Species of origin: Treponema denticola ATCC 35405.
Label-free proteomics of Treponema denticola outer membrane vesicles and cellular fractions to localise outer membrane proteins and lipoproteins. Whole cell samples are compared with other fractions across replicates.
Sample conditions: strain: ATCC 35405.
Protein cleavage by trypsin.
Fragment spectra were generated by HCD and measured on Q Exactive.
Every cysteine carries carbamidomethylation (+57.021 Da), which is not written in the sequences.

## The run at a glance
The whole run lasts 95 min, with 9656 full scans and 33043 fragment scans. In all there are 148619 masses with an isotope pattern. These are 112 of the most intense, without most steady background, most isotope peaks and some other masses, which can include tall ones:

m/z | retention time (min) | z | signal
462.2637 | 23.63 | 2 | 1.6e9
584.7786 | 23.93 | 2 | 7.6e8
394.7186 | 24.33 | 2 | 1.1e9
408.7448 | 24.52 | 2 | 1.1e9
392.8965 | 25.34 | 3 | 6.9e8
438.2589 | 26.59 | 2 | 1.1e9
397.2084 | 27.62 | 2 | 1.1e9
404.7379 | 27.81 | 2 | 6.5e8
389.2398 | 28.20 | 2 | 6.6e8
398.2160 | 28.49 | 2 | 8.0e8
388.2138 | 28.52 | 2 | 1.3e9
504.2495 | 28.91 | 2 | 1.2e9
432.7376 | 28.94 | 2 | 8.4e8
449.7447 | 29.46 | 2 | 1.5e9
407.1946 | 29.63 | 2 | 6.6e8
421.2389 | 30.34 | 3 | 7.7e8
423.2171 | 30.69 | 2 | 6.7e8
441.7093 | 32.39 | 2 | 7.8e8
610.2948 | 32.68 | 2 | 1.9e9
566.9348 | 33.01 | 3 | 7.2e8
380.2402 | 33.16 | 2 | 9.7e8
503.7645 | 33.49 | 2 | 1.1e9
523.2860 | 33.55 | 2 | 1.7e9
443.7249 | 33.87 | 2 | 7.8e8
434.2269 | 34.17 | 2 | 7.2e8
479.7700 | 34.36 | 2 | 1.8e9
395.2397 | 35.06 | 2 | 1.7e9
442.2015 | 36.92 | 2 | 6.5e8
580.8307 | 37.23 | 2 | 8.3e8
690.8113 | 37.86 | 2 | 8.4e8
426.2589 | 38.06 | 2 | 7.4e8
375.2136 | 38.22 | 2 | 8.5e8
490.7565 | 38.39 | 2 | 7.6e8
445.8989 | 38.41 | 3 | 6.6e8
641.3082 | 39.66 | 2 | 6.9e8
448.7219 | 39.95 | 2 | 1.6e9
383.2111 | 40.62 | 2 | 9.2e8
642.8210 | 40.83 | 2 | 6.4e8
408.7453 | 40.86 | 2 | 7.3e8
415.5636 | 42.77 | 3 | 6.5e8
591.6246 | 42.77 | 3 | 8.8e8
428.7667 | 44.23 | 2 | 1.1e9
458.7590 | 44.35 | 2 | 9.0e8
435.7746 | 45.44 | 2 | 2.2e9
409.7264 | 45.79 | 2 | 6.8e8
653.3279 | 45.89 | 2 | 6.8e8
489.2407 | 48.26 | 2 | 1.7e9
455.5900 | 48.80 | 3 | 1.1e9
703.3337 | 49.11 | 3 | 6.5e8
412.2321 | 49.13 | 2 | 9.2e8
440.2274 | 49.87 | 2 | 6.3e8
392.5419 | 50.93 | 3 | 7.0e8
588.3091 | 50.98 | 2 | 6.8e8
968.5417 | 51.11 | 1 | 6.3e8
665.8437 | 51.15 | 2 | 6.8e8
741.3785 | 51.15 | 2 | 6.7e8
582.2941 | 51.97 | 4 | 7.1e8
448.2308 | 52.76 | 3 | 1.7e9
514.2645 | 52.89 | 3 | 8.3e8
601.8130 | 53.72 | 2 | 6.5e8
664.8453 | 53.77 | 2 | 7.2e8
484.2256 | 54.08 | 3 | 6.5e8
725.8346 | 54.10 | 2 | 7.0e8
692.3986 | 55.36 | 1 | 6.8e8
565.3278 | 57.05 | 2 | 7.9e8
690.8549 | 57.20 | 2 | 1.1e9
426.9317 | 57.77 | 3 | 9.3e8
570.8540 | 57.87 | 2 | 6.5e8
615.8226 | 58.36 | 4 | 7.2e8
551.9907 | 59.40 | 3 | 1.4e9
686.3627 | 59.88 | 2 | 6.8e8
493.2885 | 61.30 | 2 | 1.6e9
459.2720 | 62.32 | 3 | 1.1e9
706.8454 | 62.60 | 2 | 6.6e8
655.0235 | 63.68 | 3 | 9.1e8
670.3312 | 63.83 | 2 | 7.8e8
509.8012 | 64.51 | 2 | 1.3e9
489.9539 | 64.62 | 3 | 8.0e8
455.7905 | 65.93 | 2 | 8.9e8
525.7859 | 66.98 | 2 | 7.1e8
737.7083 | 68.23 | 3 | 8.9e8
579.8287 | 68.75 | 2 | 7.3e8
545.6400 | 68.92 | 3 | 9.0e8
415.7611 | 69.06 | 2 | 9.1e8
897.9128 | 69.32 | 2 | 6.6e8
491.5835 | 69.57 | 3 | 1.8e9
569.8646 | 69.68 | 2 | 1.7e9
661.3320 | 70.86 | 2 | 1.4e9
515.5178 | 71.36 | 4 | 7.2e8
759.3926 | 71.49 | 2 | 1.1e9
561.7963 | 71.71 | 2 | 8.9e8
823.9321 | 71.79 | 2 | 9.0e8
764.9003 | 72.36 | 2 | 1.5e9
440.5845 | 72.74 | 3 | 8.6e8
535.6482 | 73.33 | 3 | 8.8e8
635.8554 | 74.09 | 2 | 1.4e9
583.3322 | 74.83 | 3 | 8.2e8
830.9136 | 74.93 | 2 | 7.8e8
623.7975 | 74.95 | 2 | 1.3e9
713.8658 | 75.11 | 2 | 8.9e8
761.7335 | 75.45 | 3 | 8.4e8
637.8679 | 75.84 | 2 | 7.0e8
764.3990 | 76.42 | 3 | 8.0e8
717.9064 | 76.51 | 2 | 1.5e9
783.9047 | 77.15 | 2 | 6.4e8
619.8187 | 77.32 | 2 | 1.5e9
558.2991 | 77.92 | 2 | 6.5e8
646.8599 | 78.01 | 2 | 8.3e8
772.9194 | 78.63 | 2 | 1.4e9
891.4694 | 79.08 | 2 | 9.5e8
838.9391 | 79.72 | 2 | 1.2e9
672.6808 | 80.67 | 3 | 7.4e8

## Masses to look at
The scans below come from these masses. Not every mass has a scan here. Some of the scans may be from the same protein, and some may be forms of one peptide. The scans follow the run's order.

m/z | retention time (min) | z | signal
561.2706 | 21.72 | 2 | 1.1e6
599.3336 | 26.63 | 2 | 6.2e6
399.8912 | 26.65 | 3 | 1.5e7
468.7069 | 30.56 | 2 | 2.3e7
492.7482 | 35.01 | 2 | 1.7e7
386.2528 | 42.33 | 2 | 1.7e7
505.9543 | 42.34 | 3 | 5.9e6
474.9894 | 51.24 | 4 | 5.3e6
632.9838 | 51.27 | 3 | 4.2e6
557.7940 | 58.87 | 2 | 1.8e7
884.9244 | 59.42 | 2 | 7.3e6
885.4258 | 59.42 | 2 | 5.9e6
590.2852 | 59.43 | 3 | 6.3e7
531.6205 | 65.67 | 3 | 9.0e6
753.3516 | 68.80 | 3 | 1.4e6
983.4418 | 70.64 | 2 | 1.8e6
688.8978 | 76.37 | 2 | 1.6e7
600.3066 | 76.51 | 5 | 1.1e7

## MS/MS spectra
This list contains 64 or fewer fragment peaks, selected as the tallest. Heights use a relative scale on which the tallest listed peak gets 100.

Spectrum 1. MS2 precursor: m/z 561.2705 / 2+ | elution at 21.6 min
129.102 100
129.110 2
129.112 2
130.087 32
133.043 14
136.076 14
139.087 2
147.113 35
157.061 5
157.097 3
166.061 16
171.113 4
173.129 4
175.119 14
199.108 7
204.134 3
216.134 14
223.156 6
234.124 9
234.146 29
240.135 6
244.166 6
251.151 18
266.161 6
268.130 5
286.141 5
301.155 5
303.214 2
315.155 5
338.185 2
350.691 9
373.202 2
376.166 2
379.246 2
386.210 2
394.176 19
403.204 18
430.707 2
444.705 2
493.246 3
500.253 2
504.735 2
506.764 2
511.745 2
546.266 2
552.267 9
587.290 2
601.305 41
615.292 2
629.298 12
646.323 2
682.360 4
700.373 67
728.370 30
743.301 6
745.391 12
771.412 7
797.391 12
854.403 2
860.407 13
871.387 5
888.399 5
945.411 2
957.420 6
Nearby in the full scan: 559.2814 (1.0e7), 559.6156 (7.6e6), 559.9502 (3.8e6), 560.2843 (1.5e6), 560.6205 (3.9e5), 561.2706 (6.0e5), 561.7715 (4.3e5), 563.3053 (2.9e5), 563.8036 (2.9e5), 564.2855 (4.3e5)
Peptide call: no confident match

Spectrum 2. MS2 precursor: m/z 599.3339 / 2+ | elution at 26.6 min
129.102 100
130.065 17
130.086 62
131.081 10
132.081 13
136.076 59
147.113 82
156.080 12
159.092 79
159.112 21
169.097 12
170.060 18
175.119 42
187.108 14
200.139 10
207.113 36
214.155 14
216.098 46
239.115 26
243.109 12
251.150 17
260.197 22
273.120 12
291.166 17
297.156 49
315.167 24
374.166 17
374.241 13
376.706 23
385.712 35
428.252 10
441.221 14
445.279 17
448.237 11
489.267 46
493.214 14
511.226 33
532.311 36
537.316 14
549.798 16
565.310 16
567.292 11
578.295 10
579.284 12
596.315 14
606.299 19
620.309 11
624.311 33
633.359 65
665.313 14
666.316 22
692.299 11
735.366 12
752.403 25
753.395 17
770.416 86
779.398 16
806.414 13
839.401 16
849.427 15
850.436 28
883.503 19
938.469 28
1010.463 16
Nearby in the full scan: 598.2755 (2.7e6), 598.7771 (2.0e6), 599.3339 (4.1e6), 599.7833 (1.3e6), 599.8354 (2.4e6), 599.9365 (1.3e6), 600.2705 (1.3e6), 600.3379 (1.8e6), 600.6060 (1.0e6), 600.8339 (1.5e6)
Peptide call: VSQIHTSANIK
Probability: 0.99
Source protein: RNA polymerase sigma-27 factor (fliA, Q73J92)
Annotation: 129.102 -> y1-H2O, 130.086 -> y1-NH3, 147.113 -> y1, 159.112 -> a2, 169.097 -> b2-H2O, 187.108 -> b2, 216.098 -> int(SQ), 239.115 -> int(HT), 251.150 -> int(IH), 260.197 -> y2, 273.120 -> int(SAN), 297.156 -> b3-H2O, 315.167 -> b3, 374.166 -> int(TSAN), 374.241 -> y3, 376.706 -> y7-H2O 2+, 385.712 -> y7 2+, 428.252 -> b4, 445.279 -> y4, 532.311 -> y5, 537.316 -> a5, 549.798 -> y10 2+, 565.310 -> b5, 633.359 -> y6, 752.403 -> y7-H2O, 753.395 -> b7, 770.416 -> y7, 806.414 -> b8-H2O, 883.503 -> y8, 938.469 -> b9

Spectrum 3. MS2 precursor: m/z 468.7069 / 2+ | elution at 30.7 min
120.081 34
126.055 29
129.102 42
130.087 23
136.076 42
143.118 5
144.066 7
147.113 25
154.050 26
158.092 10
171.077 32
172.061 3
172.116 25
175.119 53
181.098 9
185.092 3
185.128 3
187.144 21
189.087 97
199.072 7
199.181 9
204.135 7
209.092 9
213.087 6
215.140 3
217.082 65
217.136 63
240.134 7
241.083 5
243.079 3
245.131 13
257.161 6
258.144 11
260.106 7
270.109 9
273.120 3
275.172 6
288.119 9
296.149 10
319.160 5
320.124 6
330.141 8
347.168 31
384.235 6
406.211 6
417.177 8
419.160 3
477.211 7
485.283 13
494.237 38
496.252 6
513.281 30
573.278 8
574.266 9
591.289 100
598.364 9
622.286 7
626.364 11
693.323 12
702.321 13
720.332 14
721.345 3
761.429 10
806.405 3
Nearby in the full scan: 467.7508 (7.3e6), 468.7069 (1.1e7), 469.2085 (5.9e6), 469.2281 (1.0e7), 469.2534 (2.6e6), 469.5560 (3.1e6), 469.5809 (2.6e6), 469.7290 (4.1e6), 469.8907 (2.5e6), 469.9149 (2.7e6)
Peptide call: SEEPFGDR
Probability: 0.95
Source protein: Small ribosomal subunit protein bS6 (rpsF, Q73M32)
Annotation: 120.081 -> immonium F, 158.092 -> y1-NH3, 175.119 -> y1, 189.087 -> a2, 199.072 -> b2-H2O, 217.082 -> b2, 245.131 -> int(PF), 273.120 -> y2-NH3, 296.149 -> y5 2+, 320.124 -> int(FGD), 330.141 -> y3-NH3, 347.168 -> y3, 417.177 -> int(PFGD), 477.211 -> y4-NH3, 494.237 -> y4, 573.278 -> y5-H2O, 574.266 -> y5-NH3, 591.289 -> y5, 702.321 -> y6-H2O, 720.332 -> y6

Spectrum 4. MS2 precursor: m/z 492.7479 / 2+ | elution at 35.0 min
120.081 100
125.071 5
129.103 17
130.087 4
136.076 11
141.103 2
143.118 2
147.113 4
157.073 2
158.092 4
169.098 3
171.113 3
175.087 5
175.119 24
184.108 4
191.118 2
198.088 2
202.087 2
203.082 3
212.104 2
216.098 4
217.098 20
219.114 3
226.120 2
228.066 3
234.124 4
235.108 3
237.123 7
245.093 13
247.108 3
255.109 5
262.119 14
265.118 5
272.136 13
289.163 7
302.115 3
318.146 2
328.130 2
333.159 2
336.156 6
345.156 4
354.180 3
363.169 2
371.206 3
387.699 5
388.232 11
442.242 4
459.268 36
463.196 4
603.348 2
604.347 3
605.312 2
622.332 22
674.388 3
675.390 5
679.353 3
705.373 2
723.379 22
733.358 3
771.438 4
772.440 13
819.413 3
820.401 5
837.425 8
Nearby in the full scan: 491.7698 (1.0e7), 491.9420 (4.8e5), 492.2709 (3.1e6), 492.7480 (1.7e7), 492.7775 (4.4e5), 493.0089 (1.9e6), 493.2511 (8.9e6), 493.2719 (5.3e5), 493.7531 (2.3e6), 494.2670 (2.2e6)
Peptide call: FNTYAVNR
Probability: 0.99
Source protein: RNA polymerase sigma-27 factor (fliA, Q73J92)
Annotation: 120.081 -> immonium F, 136.076 -> immonium Y, 143.118 -> int(AV-CO), 158.092 -> y1-NH3, 171.113 -> int(AV), 175.119 -> y1, 198.088 -> int(NT-H2O), 216.098 -> int(NT), 234.124 -> a2, 235.108 -> int(YA), 237.123 -> int(TY-CO), 245.093 -> b2-NH3, 247.108 -> int(TY-H2O), 262.119 -> b2, 265.118 -> int(TY), 272.136 -> y2-NH3, 289.163 -> y2, 318.146 -> int(TYA-H2O), 336.156 -> int(TYA), 345.156 -> b3-H2O, 363.169 -> b3, 371.206 -> y3-NH3, 388.232 -> y3, 442.242 -> y4-NH3, 459.268 -> y4, 605.312 -> y5-NH3, 622.332 -> y5, 705.373 -> y6-H2O, 723.379 -> y6, 819.413 -> y7-H2O, 820.401 -> y7-NH3, 837.425 -> y7

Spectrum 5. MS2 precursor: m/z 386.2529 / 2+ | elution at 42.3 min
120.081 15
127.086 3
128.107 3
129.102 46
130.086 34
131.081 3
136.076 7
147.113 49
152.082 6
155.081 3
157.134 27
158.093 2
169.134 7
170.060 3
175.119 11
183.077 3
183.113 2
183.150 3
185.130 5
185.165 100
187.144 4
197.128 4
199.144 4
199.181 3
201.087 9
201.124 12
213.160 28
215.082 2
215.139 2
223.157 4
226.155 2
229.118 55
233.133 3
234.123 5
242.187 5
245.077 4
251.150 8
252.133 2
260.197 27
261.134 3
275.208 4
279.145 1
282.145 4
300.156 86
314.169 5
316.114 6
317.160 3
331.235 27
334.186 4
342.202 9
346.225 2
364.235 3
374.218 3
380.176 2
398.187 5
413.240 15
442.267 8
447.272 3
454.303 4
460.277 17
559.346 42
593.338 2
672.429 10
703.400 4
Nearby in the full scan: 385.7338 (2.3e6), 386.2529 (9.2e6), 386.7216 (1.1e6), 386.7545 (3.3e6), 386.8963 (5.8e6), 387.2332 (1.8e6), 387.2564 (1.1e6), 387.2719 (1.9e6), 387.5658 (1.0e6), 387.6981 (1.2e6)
Peptide call: VIVEAIK
Probability: 0.99
Source protein: RNA polymerase sigma-27 factor (fliA, Q73J92)
Annotation: 129.102 -> y1-H2O, 130.086 -> y1-NH3, 147.113 -> y1, 157.134 -> int(AI-CO), 183.077 -> int(EA-H2O), 185.130 -> int(AI), 185.165 -> a2, 201.087 -> int(EA), 201.124 -> int(VE-CO), 213.160 -> b2, 229.118 -> int(VE), 242.187 -> y2-H2O, 260.197 -> y2, 282.145 -> int(VEA-H2O), 300.156 -> int(VEA), 314.169 -> int(EAI), 331.235 -> y3, 342.202 -> int(IVE), 413.240 -> int(IVEA), 442.267 -> y4-H2O, 460.277 -> y4, 559.346 -> y5, 672.429 -> y6

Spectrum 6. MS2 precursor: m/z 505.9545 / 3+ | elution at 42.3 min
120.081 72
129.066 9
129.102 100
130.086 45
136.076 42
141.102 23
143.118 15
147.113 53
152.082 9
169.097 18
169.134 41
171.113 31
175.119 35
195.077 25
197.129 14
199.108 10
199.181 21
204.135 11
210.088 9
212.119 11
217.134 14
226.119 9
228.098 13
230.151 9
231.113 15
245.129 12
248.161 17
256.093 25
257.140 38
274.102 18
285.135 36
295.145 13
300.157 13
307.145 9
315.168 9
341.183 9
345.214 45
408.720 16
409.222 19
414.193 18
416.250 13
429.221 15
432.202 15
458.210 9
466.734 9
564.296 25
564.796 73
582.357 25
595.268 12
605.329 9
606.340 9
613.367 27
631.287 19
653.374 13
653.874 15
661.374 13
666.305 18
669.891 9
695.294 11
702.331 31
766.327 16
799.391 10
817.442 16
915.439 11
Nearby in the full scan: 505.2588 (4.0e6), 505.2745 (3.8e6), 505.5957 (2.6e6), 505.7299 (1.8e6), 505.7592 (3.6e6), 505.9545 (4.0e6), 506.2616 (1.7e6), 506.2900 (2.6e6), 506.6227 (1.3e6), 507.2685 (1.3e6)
Peptide call: not identified

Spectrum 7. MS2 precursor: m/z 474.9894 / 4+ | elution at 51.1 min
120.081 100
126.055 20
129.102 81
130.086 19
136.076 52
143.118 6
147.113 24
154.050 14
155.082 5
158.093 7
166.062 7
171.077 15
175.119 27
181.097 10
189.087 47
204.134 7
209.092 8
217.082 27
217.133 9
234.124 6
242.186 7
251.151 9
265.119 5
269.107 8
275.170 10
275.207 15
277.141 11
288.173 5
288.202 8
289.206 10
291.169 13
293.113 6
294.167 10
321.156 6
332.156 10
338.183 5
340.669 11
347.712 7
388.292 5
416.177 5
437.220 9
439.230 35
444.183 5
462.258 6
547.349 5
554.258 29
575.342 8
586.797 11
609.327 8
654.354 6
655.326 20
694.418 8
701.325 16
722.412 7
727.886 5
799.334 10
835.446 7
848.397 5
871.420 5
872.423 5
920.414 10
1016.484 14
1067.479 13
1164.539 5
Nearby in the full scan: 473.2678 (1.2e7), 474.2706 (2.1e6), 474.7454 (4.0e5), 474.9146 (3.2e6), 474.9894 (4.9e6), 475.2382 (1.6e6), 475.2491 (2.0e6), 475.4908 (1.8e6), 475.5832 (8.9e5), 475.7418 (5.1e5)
Peptide call: SEEPFGDRDLAYEIKK
Probability: 0.90
Source protein: Small ribosomal subunit protein bS6 (rpsF, Q73M32)
Annotation: 120.081 -> immonium F, 129.102 -> y1-H2O, 130.086 -> y1-NH3, 136.076 -> immonium Y, 147.113 -> y1, 189.087 -> a2, 217.082 -> b2, 251.151 -> y6 3+, 275.207 -> y2, 388.292 -> y3, 444.183 -> int(GDRD), 654.354 -> y11 2+, 727.886 -> y12 2+

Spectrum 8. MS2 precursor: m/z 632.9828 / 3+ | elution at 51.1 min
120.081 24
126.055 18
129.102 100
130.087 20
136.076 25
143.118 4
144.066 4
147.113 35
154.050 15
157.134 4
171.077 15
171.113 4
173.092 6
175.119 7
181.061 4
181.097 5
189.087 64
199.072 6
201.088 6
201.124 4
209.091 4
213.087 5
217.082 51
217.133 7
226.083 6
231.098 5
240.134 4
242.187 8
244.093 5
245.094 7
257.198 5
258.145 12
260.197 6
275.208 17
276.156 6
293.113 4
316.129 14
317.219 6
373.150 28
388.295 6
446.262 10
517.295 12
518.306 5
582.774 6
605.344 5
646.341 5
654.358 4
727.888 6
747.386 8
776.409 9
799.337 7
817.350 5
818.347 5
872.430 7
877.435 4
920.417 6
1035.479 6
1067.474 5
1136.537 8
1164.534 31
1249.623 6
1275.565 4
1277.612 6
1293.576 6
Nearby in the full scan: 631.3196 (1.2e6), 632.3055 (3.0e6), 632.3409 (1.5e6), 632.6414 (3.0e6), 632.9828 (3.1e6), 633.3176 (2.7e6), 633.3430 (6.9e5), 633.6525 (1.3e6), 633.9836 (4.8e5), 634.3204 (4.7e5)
Same neutral mass as scan 7, in a different charge state and at about the same time. The peaks in common include scan 7's b2, y1, y2, y3, y11 2+ and y12 2+.
Peptide call: SEEPFGDRDLAYEIKK
Probability: 0.90
Source protein: Small ribosomal subunit protein bS6 (rpsF, Q73M32)
Annotation: 120.081 -> immonium F, 129.102 -> y1-H2O, 130.087 -> y1-NH3, 136.076 -> immonium Y, 147.113 -> y1, 189.087 -> a2, 199.072 -> b2-H2O, 217.082 -> b2, 257.198 -> y2-H2O, 275.208 -> y2, 388.295 -> y3, 654.358 -> y11 2+, 727.888 -> y12 2+, 776.409 -> y13 2+

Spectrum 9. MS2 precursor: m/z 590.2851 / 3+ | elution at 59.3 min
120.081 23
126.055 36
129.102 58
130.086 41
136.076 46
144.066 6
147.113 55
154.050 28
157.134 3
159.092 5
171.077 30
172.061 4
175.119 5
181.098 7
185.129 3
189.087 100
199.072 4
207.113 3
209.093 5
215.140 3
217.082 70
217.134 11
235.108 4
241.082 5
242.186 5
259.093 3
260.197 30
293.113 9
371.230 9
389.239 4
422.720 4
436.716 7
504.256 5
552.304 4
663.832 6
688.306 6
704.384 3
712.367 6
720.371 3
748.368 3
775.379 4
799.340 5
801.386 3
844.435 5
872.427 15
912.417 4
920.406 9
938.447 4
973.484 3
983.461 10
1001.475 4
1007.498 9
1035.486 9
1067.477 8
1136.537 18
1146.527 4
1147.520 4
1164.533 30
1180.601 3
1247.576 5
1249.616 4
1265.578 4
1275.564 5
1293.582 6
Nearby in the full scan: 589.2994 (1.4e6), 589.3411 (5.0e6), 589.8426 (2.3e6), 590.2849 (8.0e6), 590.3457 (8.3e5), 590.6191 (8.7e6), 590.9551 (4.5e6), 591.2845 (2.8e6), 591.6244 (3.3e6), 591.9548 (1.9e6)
Compared with scan 8, this peptide measures about 128.09 Da lighter. The peaks in common include that scan's b2 and y1. Shifted by that mass, divided by the ion's charge: scan 8's y3 to 260.197 (y2 here), y12 2+ to 663.832 (y11 2+ here), y13 2+ to 712.367 (y12 2+ here).
Peptide call: SEEPFGDRDLAYEIK
Probability: 0.99
Source protein: Small ribosomal subunit protein bS6 (rpsF, Q73M32)
Annotation: 120.081 -> immonium F, 129.102 -> y1-H2O, 130.086 -> y1-NH3, 136.076 -> immonium Y, 147.113 -> y1, 157.134 -> int(LA-CO), 185.129 -> int(LA), 189.087 -> a2, 199.072 -> b2-H2O, 207.113 -> int(AY-CO), 217.082 -> b2, 235.108 -> int(AY), 241.082 -> int(EE-H2O), 242.186 -> y2-H2O, 259.093 -> int(EE), 260.197 -> y2, 293.113 -> int(YE), 371.230 -> y3-H2O, 389.239 -> y3, 552.304 -> y4, 663.832 -> y11 2+, 688.306 -> int(PFGDRD), 712.367 -> y12 2+

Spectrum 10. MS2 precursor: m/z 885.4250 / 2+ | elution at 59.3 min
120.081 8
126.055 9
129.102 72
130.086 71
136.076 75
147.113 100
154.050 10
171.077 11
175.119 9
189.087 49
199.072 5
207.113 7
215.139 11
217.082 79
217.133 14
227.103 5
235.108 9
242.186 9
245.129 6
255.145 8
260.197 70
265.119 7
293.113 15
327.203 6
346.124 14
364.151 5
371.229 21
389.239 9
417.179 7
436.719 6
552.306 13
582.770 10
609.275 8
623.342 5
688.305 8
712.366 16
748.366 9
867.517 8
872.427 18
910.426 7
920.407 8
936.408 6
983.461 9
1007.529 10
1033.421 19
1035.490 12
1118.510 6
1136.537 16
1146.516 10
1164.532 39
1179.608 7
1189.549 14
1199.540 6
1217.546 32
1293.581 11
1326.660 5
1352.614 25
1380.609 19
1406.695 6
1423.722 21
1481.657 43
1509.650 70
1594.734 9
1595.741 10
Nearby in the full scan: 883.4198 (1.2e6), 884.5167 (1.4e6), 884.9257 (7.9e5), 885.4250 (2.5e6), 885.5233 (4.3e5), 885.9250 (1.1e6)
Peptide call: SEEPFGDRDLAYEIK via the M+1 peak
Probability: 0.99
Source protein: Small ribosomal subunit protein bS6 (rpsF, Q73M32)
Annotation: 120.081 -> immonium F, 129.102 -> y1-H2O, 130.086 -> y1-NH3, 136.076 -> immonium Y, 147.113 -> y1, 189.087 -> a2, 199.072 -> b2-H2O, 207.113 -> int(AY-CO), 217.082 -> b2, 217.133 -> int(PF-CO), 227.103 -> int(EP), 235.108 -> int(AY), 242.186 -> y2-H2O, 245.129 -> int(PF), 260.197 -> y2, 265.119 -> int(YE-CO), 293.113 -> int(YE), 346.124 -> b3, 364.151 -> int(AYE), 371.229 -> y3-H2O, 389.239 -> y3, 417.179 -> int(PFGD), 552.306 -> y4, 609.275 -> b11 2+, 623.342 -> y5, 688.305 -> int(PFGDRD), 712.366 -> y12 2+, 1033.421 -> b9, 1118.510 -> a10, 1146.516 -> b10, 1179.608 -> y10, 1189.549 -> a11, 1199.540 -> b11-H2O, 1217.546 -> b11, 1326.660 -> y11, 1352.614 -> a12, 1380.609 -> b12, 1406.695 -> y12-NH3, 1423.722 -> y12, 1481.657 -> a13, 1509.650 -> b13

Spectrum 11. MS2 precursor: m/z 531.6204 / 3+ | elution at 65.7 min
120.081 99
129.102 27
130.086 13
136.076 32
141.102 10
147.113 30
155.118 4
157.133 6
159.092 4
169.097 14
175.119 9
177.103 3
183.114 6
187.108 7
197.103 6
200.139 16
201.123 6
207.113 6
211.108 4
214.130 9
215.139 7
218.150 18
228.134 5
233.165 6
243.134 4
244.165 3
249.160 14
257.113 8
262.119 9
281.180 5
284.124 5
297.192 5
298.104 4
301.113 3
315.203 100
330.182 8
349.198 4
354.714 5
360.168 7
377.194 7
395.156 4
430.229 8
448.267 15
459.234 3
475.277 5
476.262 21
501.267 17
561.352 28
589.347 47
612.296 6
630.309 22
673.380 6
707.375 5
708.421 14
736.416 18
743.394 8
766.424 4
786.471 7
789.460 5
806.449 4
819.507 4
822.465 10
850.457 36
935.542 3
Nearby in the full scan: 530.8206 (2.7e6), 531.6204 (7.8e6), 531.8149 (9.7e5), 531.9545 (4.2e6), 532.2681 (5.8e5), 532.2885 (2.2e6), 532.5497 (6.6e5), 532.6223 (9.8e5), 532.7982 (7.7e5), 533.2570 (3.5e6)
Peptide call: GRYVLFNIEADPAK
Probability: 0.99
Source protein: Small ribosomal subunit protein bS6 (rpsF, Q73M32)
Annotation: 120.081 -> immonium F, 129.102 -> y1-H2O, 130.086 -> y1-NH3, 136.076 -> immonium Y, 141.102 -> int(PA-CO), 147.113 -> y1, 169.097 -> int(PA), 197.103 -> b2-NH3, 200.139 -> y2-H2O, 201.123 -> y2-NH3, 214.130 -> b2, 215.139 -> int(IE-CO), 218.150 -> y2, 228.134 -> int(NI), 243.134 -> int(IE), 262.119 -> int(FN), 284.124 -> int(ADP), 297.192 -> y3-H2O, 315.203 -> y3, 349.198 -> a3, 360.168 -> b3-NH3, 377.194 -> b3, 430.229 -> y4, 448.267 -> a4, 459.234 -> b4-NH3, 476.262 -> b4, 501.267 -> y5, 561.352 -> a5, 589.347 -> b5, 612.296 -> y6-H2O, 630.309 -> y6, 708.421 -> a6, 736.416 -> b6, 743.394 -> y7, 822.465 -> a7, 850.457 -> b7

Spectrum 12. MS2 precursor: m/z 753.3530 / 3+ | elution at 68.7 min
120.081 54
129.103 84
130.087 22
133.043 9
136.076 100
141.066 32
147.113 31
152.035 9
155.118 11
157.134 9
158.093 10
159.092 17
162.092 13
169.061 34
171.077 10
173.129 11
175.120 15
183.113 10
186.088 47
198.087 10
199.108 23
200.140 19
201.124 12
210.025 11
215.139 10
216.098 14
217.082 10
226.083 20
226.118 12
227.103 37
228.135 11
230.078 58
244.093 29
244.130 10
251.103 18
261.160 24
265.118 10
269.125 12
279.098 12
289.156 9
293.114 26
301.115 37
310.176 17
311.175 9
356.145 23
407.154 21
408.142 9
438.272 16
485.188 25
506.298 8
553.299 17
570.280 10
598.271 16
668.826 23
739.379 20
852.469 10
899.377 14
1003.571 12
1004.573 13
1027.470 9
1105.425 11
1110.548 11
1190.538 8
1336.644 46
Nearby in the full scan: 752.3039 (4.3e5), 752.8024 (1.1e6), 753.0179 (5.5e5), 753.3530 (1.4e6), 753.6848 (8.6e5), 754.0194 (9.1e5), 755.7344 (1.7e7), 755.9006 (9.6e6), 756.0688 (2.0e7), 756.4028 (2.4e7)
Peptide call: ANTDYENIPEEELWDKYK via the M+1 peak
Probability: 0.98
Source protein: RNA polymerase sigma-27 factor (fliA, Q73J92)
Annotation: 129.103 -> y1-H2O, 130.087 -> y1-NH3, 136.076 -> immonium Y, 147.113 -> y1, 158.093 -> a2, 159.092 -> immonium W, 169.061 -> b2-NH3, 186.088 -> b2, 269.125 -> b3-H2O, 310.176 -> y2, 356.145 -> int(PEE), 407.154 -> int(YEN), 408.142 -> int(DYE), 438.272 -> y3, 485.188 -> int(PEEE), 553.299 -> y4, 598.271 -> int(PEEEL), 668.826 -> y10 2+, 739.379 -> y5, 852.469 -> y6, 1027.470 -> y16-H2O 2+, 1110.548 -> y8, 1336.644 -> y10

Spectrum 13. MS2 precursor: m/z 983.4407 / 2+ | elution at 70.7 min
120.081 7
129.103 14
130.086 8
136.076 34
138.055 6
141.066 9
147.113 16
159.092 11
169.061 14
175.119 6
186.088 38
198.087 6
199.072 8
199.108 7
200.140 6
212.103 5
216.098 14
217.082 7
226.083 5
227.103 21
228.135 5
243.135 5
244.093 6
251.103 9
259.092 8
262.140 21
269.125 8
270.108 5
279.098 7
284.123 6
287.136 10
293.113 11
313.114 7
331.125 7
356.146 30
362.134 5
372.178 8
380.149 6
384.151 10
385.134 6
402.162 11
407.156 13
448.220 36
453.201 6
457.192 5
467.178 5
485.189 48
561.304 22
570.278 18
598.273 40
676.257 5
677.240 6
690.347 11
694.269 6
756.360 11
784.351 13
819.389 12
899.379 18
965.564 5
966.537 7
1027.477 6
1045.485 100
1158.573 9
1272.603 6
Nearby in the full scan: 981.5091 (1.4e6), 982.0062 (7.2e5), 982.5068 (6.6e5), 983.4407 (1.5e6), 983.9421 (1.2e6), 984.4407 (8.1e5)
Peptide call: ANTDYENIPEEELWDK
Probability: 0.99
Source protein: RNA polymerase sigma-27 factor (fliA, Q73J92)
Annotation: 129.103 -> y1-H2O, 130.086 -> y1-NH3, 136.076 -> immonium Y, 147.113 -> y1, 159.092 -> immonium W, 169.061 -> b2-NH3, 186.088 -> b2, 198.087 -> int(NT-H2O), 199.072 -> int(TD-H2O), 199.108 -> int(PE-CO), 200.140 -> int(NI-CO), 216.098 -> int(NT), 217.082 -> int(TD), 226.083 -> int(EN-H2O), 227.103 -> int(PE), 228.135 -> int(NI), 243.135 -> int(EL), 244.093 -> int(EN), 251.103 -> int(DY-CO), 259.092 -> int(EE), 262.140 -> y2, 269.125 -> b3-H2O, 270.108 -> b3-NH3, 279.098 -> int(DY), 287.136 -> b3, 293.113 -> int(YE), 313.114 -> int(NTD-H2O), 331.125 -> int(NTD), 356.146 -> int(PEE), 362.134 -> int(TDY-H2O), 372.178 -> int(EEL), 380.149 -> int(TDY), 384.151 -> b4-H2O, 385.134 -> b4-NH3, 402.162 -> b4, 407.156 -> int(YEN), 448.220 -> y3, 485.189 -> int(PEEE), 561.304 -> y4, 598.273 -> int(PEEEL), 676.257 -> b6-H2O, 677.240 -> b6-NH3, 690.347 -> y5, 694.269 -> b6, 784.351 -> int(PEEELW), 819.389 -> y6, 1027.477 -> y8-H2O, 1045.485 -> y8, 1158.573 -> y9, 1272.603 -> y10

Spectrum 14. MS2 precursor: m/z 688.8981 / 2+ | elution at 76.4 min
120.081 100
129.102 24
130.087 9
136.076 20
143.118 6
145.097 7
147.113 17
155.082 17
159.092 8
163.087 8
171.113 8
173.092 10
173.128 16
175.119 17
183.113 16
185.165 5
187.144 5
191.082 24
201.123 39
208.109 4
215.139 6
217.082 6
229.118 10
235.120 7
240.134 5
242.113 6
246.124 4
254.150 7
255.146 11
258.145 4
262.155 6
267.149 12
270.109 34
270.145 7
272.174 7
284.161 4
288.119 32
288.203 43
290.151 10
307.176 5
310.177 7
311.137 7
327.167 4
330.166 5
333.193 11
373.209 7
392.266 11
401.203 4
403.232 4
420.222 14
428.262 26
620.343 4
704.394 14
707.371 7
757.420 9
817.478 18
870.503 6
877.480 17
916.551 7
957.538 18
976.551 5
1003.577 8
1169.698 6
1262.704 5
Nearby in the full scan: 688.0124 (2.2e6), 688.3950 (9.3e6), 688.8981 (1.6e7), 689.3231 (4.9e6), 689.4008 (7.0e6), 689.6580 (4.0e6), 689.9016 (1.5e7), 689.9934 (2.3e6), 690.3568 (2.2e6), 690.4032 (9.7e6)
Peptide call: ISATSVISLTDLR via the M+1 peak
Probability: 0.99
Source protein: RNA polymerase sigma-27 factor (fliA, Q73J92)
Annotation: 173.128 -> a2, 175.119 -> y1, 183.113 -> b2-H2O, 201.123 -> b2, 254.150 -> b3-H2O, 288.203 -> y2, 330.166 -> int(LTD), 373.209 -> b4, 403.232 -> y3, 704.394 -> y6, 817.478 -> y7, 916.551 -> y8, 1003.577 -> y9, 1262.704 -> y12

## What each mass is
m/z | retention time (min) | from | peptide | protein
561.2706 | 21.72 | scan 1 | no label | -
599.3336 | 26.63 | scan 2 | VSQIHTSANIK | fliA
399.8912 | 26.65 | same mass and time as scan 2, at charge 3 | VSQIHTSANIK | fliA
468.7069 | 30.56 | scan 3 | SEEPFGDR | rpsF
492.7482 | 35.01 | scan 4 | FNTYAVNR | fliA
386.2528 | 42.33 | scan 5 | VIVEAIK | fliA
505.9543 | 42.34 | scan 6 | no label | -
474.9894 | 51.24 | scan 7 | SEEPFGDRDLAYEIKK | rpsF
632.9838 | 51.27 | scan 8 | SEEPFGDRDLAYEIKK | rpsF
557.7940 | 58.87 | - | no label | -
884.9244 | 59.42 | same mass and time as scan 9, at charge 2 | SEEPFGDRDLAYEIK | rpsF
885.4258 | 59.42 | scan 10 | SEEPFGDRDLAYEIK via the M+1 peak | rpsF
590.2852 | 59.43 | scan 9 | SEEPFGDRDLAYEIK | rpsF
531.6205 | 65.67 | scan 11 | GRYVLFNIEADPAK | rpsF
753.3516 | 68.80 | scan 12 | ANTDYENIPEEELWDKYK via the M+1 peak | fliA
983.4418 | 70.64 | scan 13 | ANTDYENIPEEELWDK | fliA
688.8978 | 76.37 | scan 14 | ISATSVISLTDLR via the M+1 peak | fliA
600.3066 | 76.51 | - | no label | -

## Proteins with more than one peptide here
- Scans 2, 4, 5, 12, 13 and 14: 6 peptides of RNA polymerase sigma-27 factor (fliA, Q73J92). These scans cover residues 2-19, 81-88, 152-164, 199-205 and 239-249 of its 262 residues.
- Scans 3, 7, 8, 9, 10 and 11: 4 peptides of Small ribosomal subunit protein bS6 (rpsF, Q73M32). These scans cover residues 37-52 and 56-69 of its 93 residues.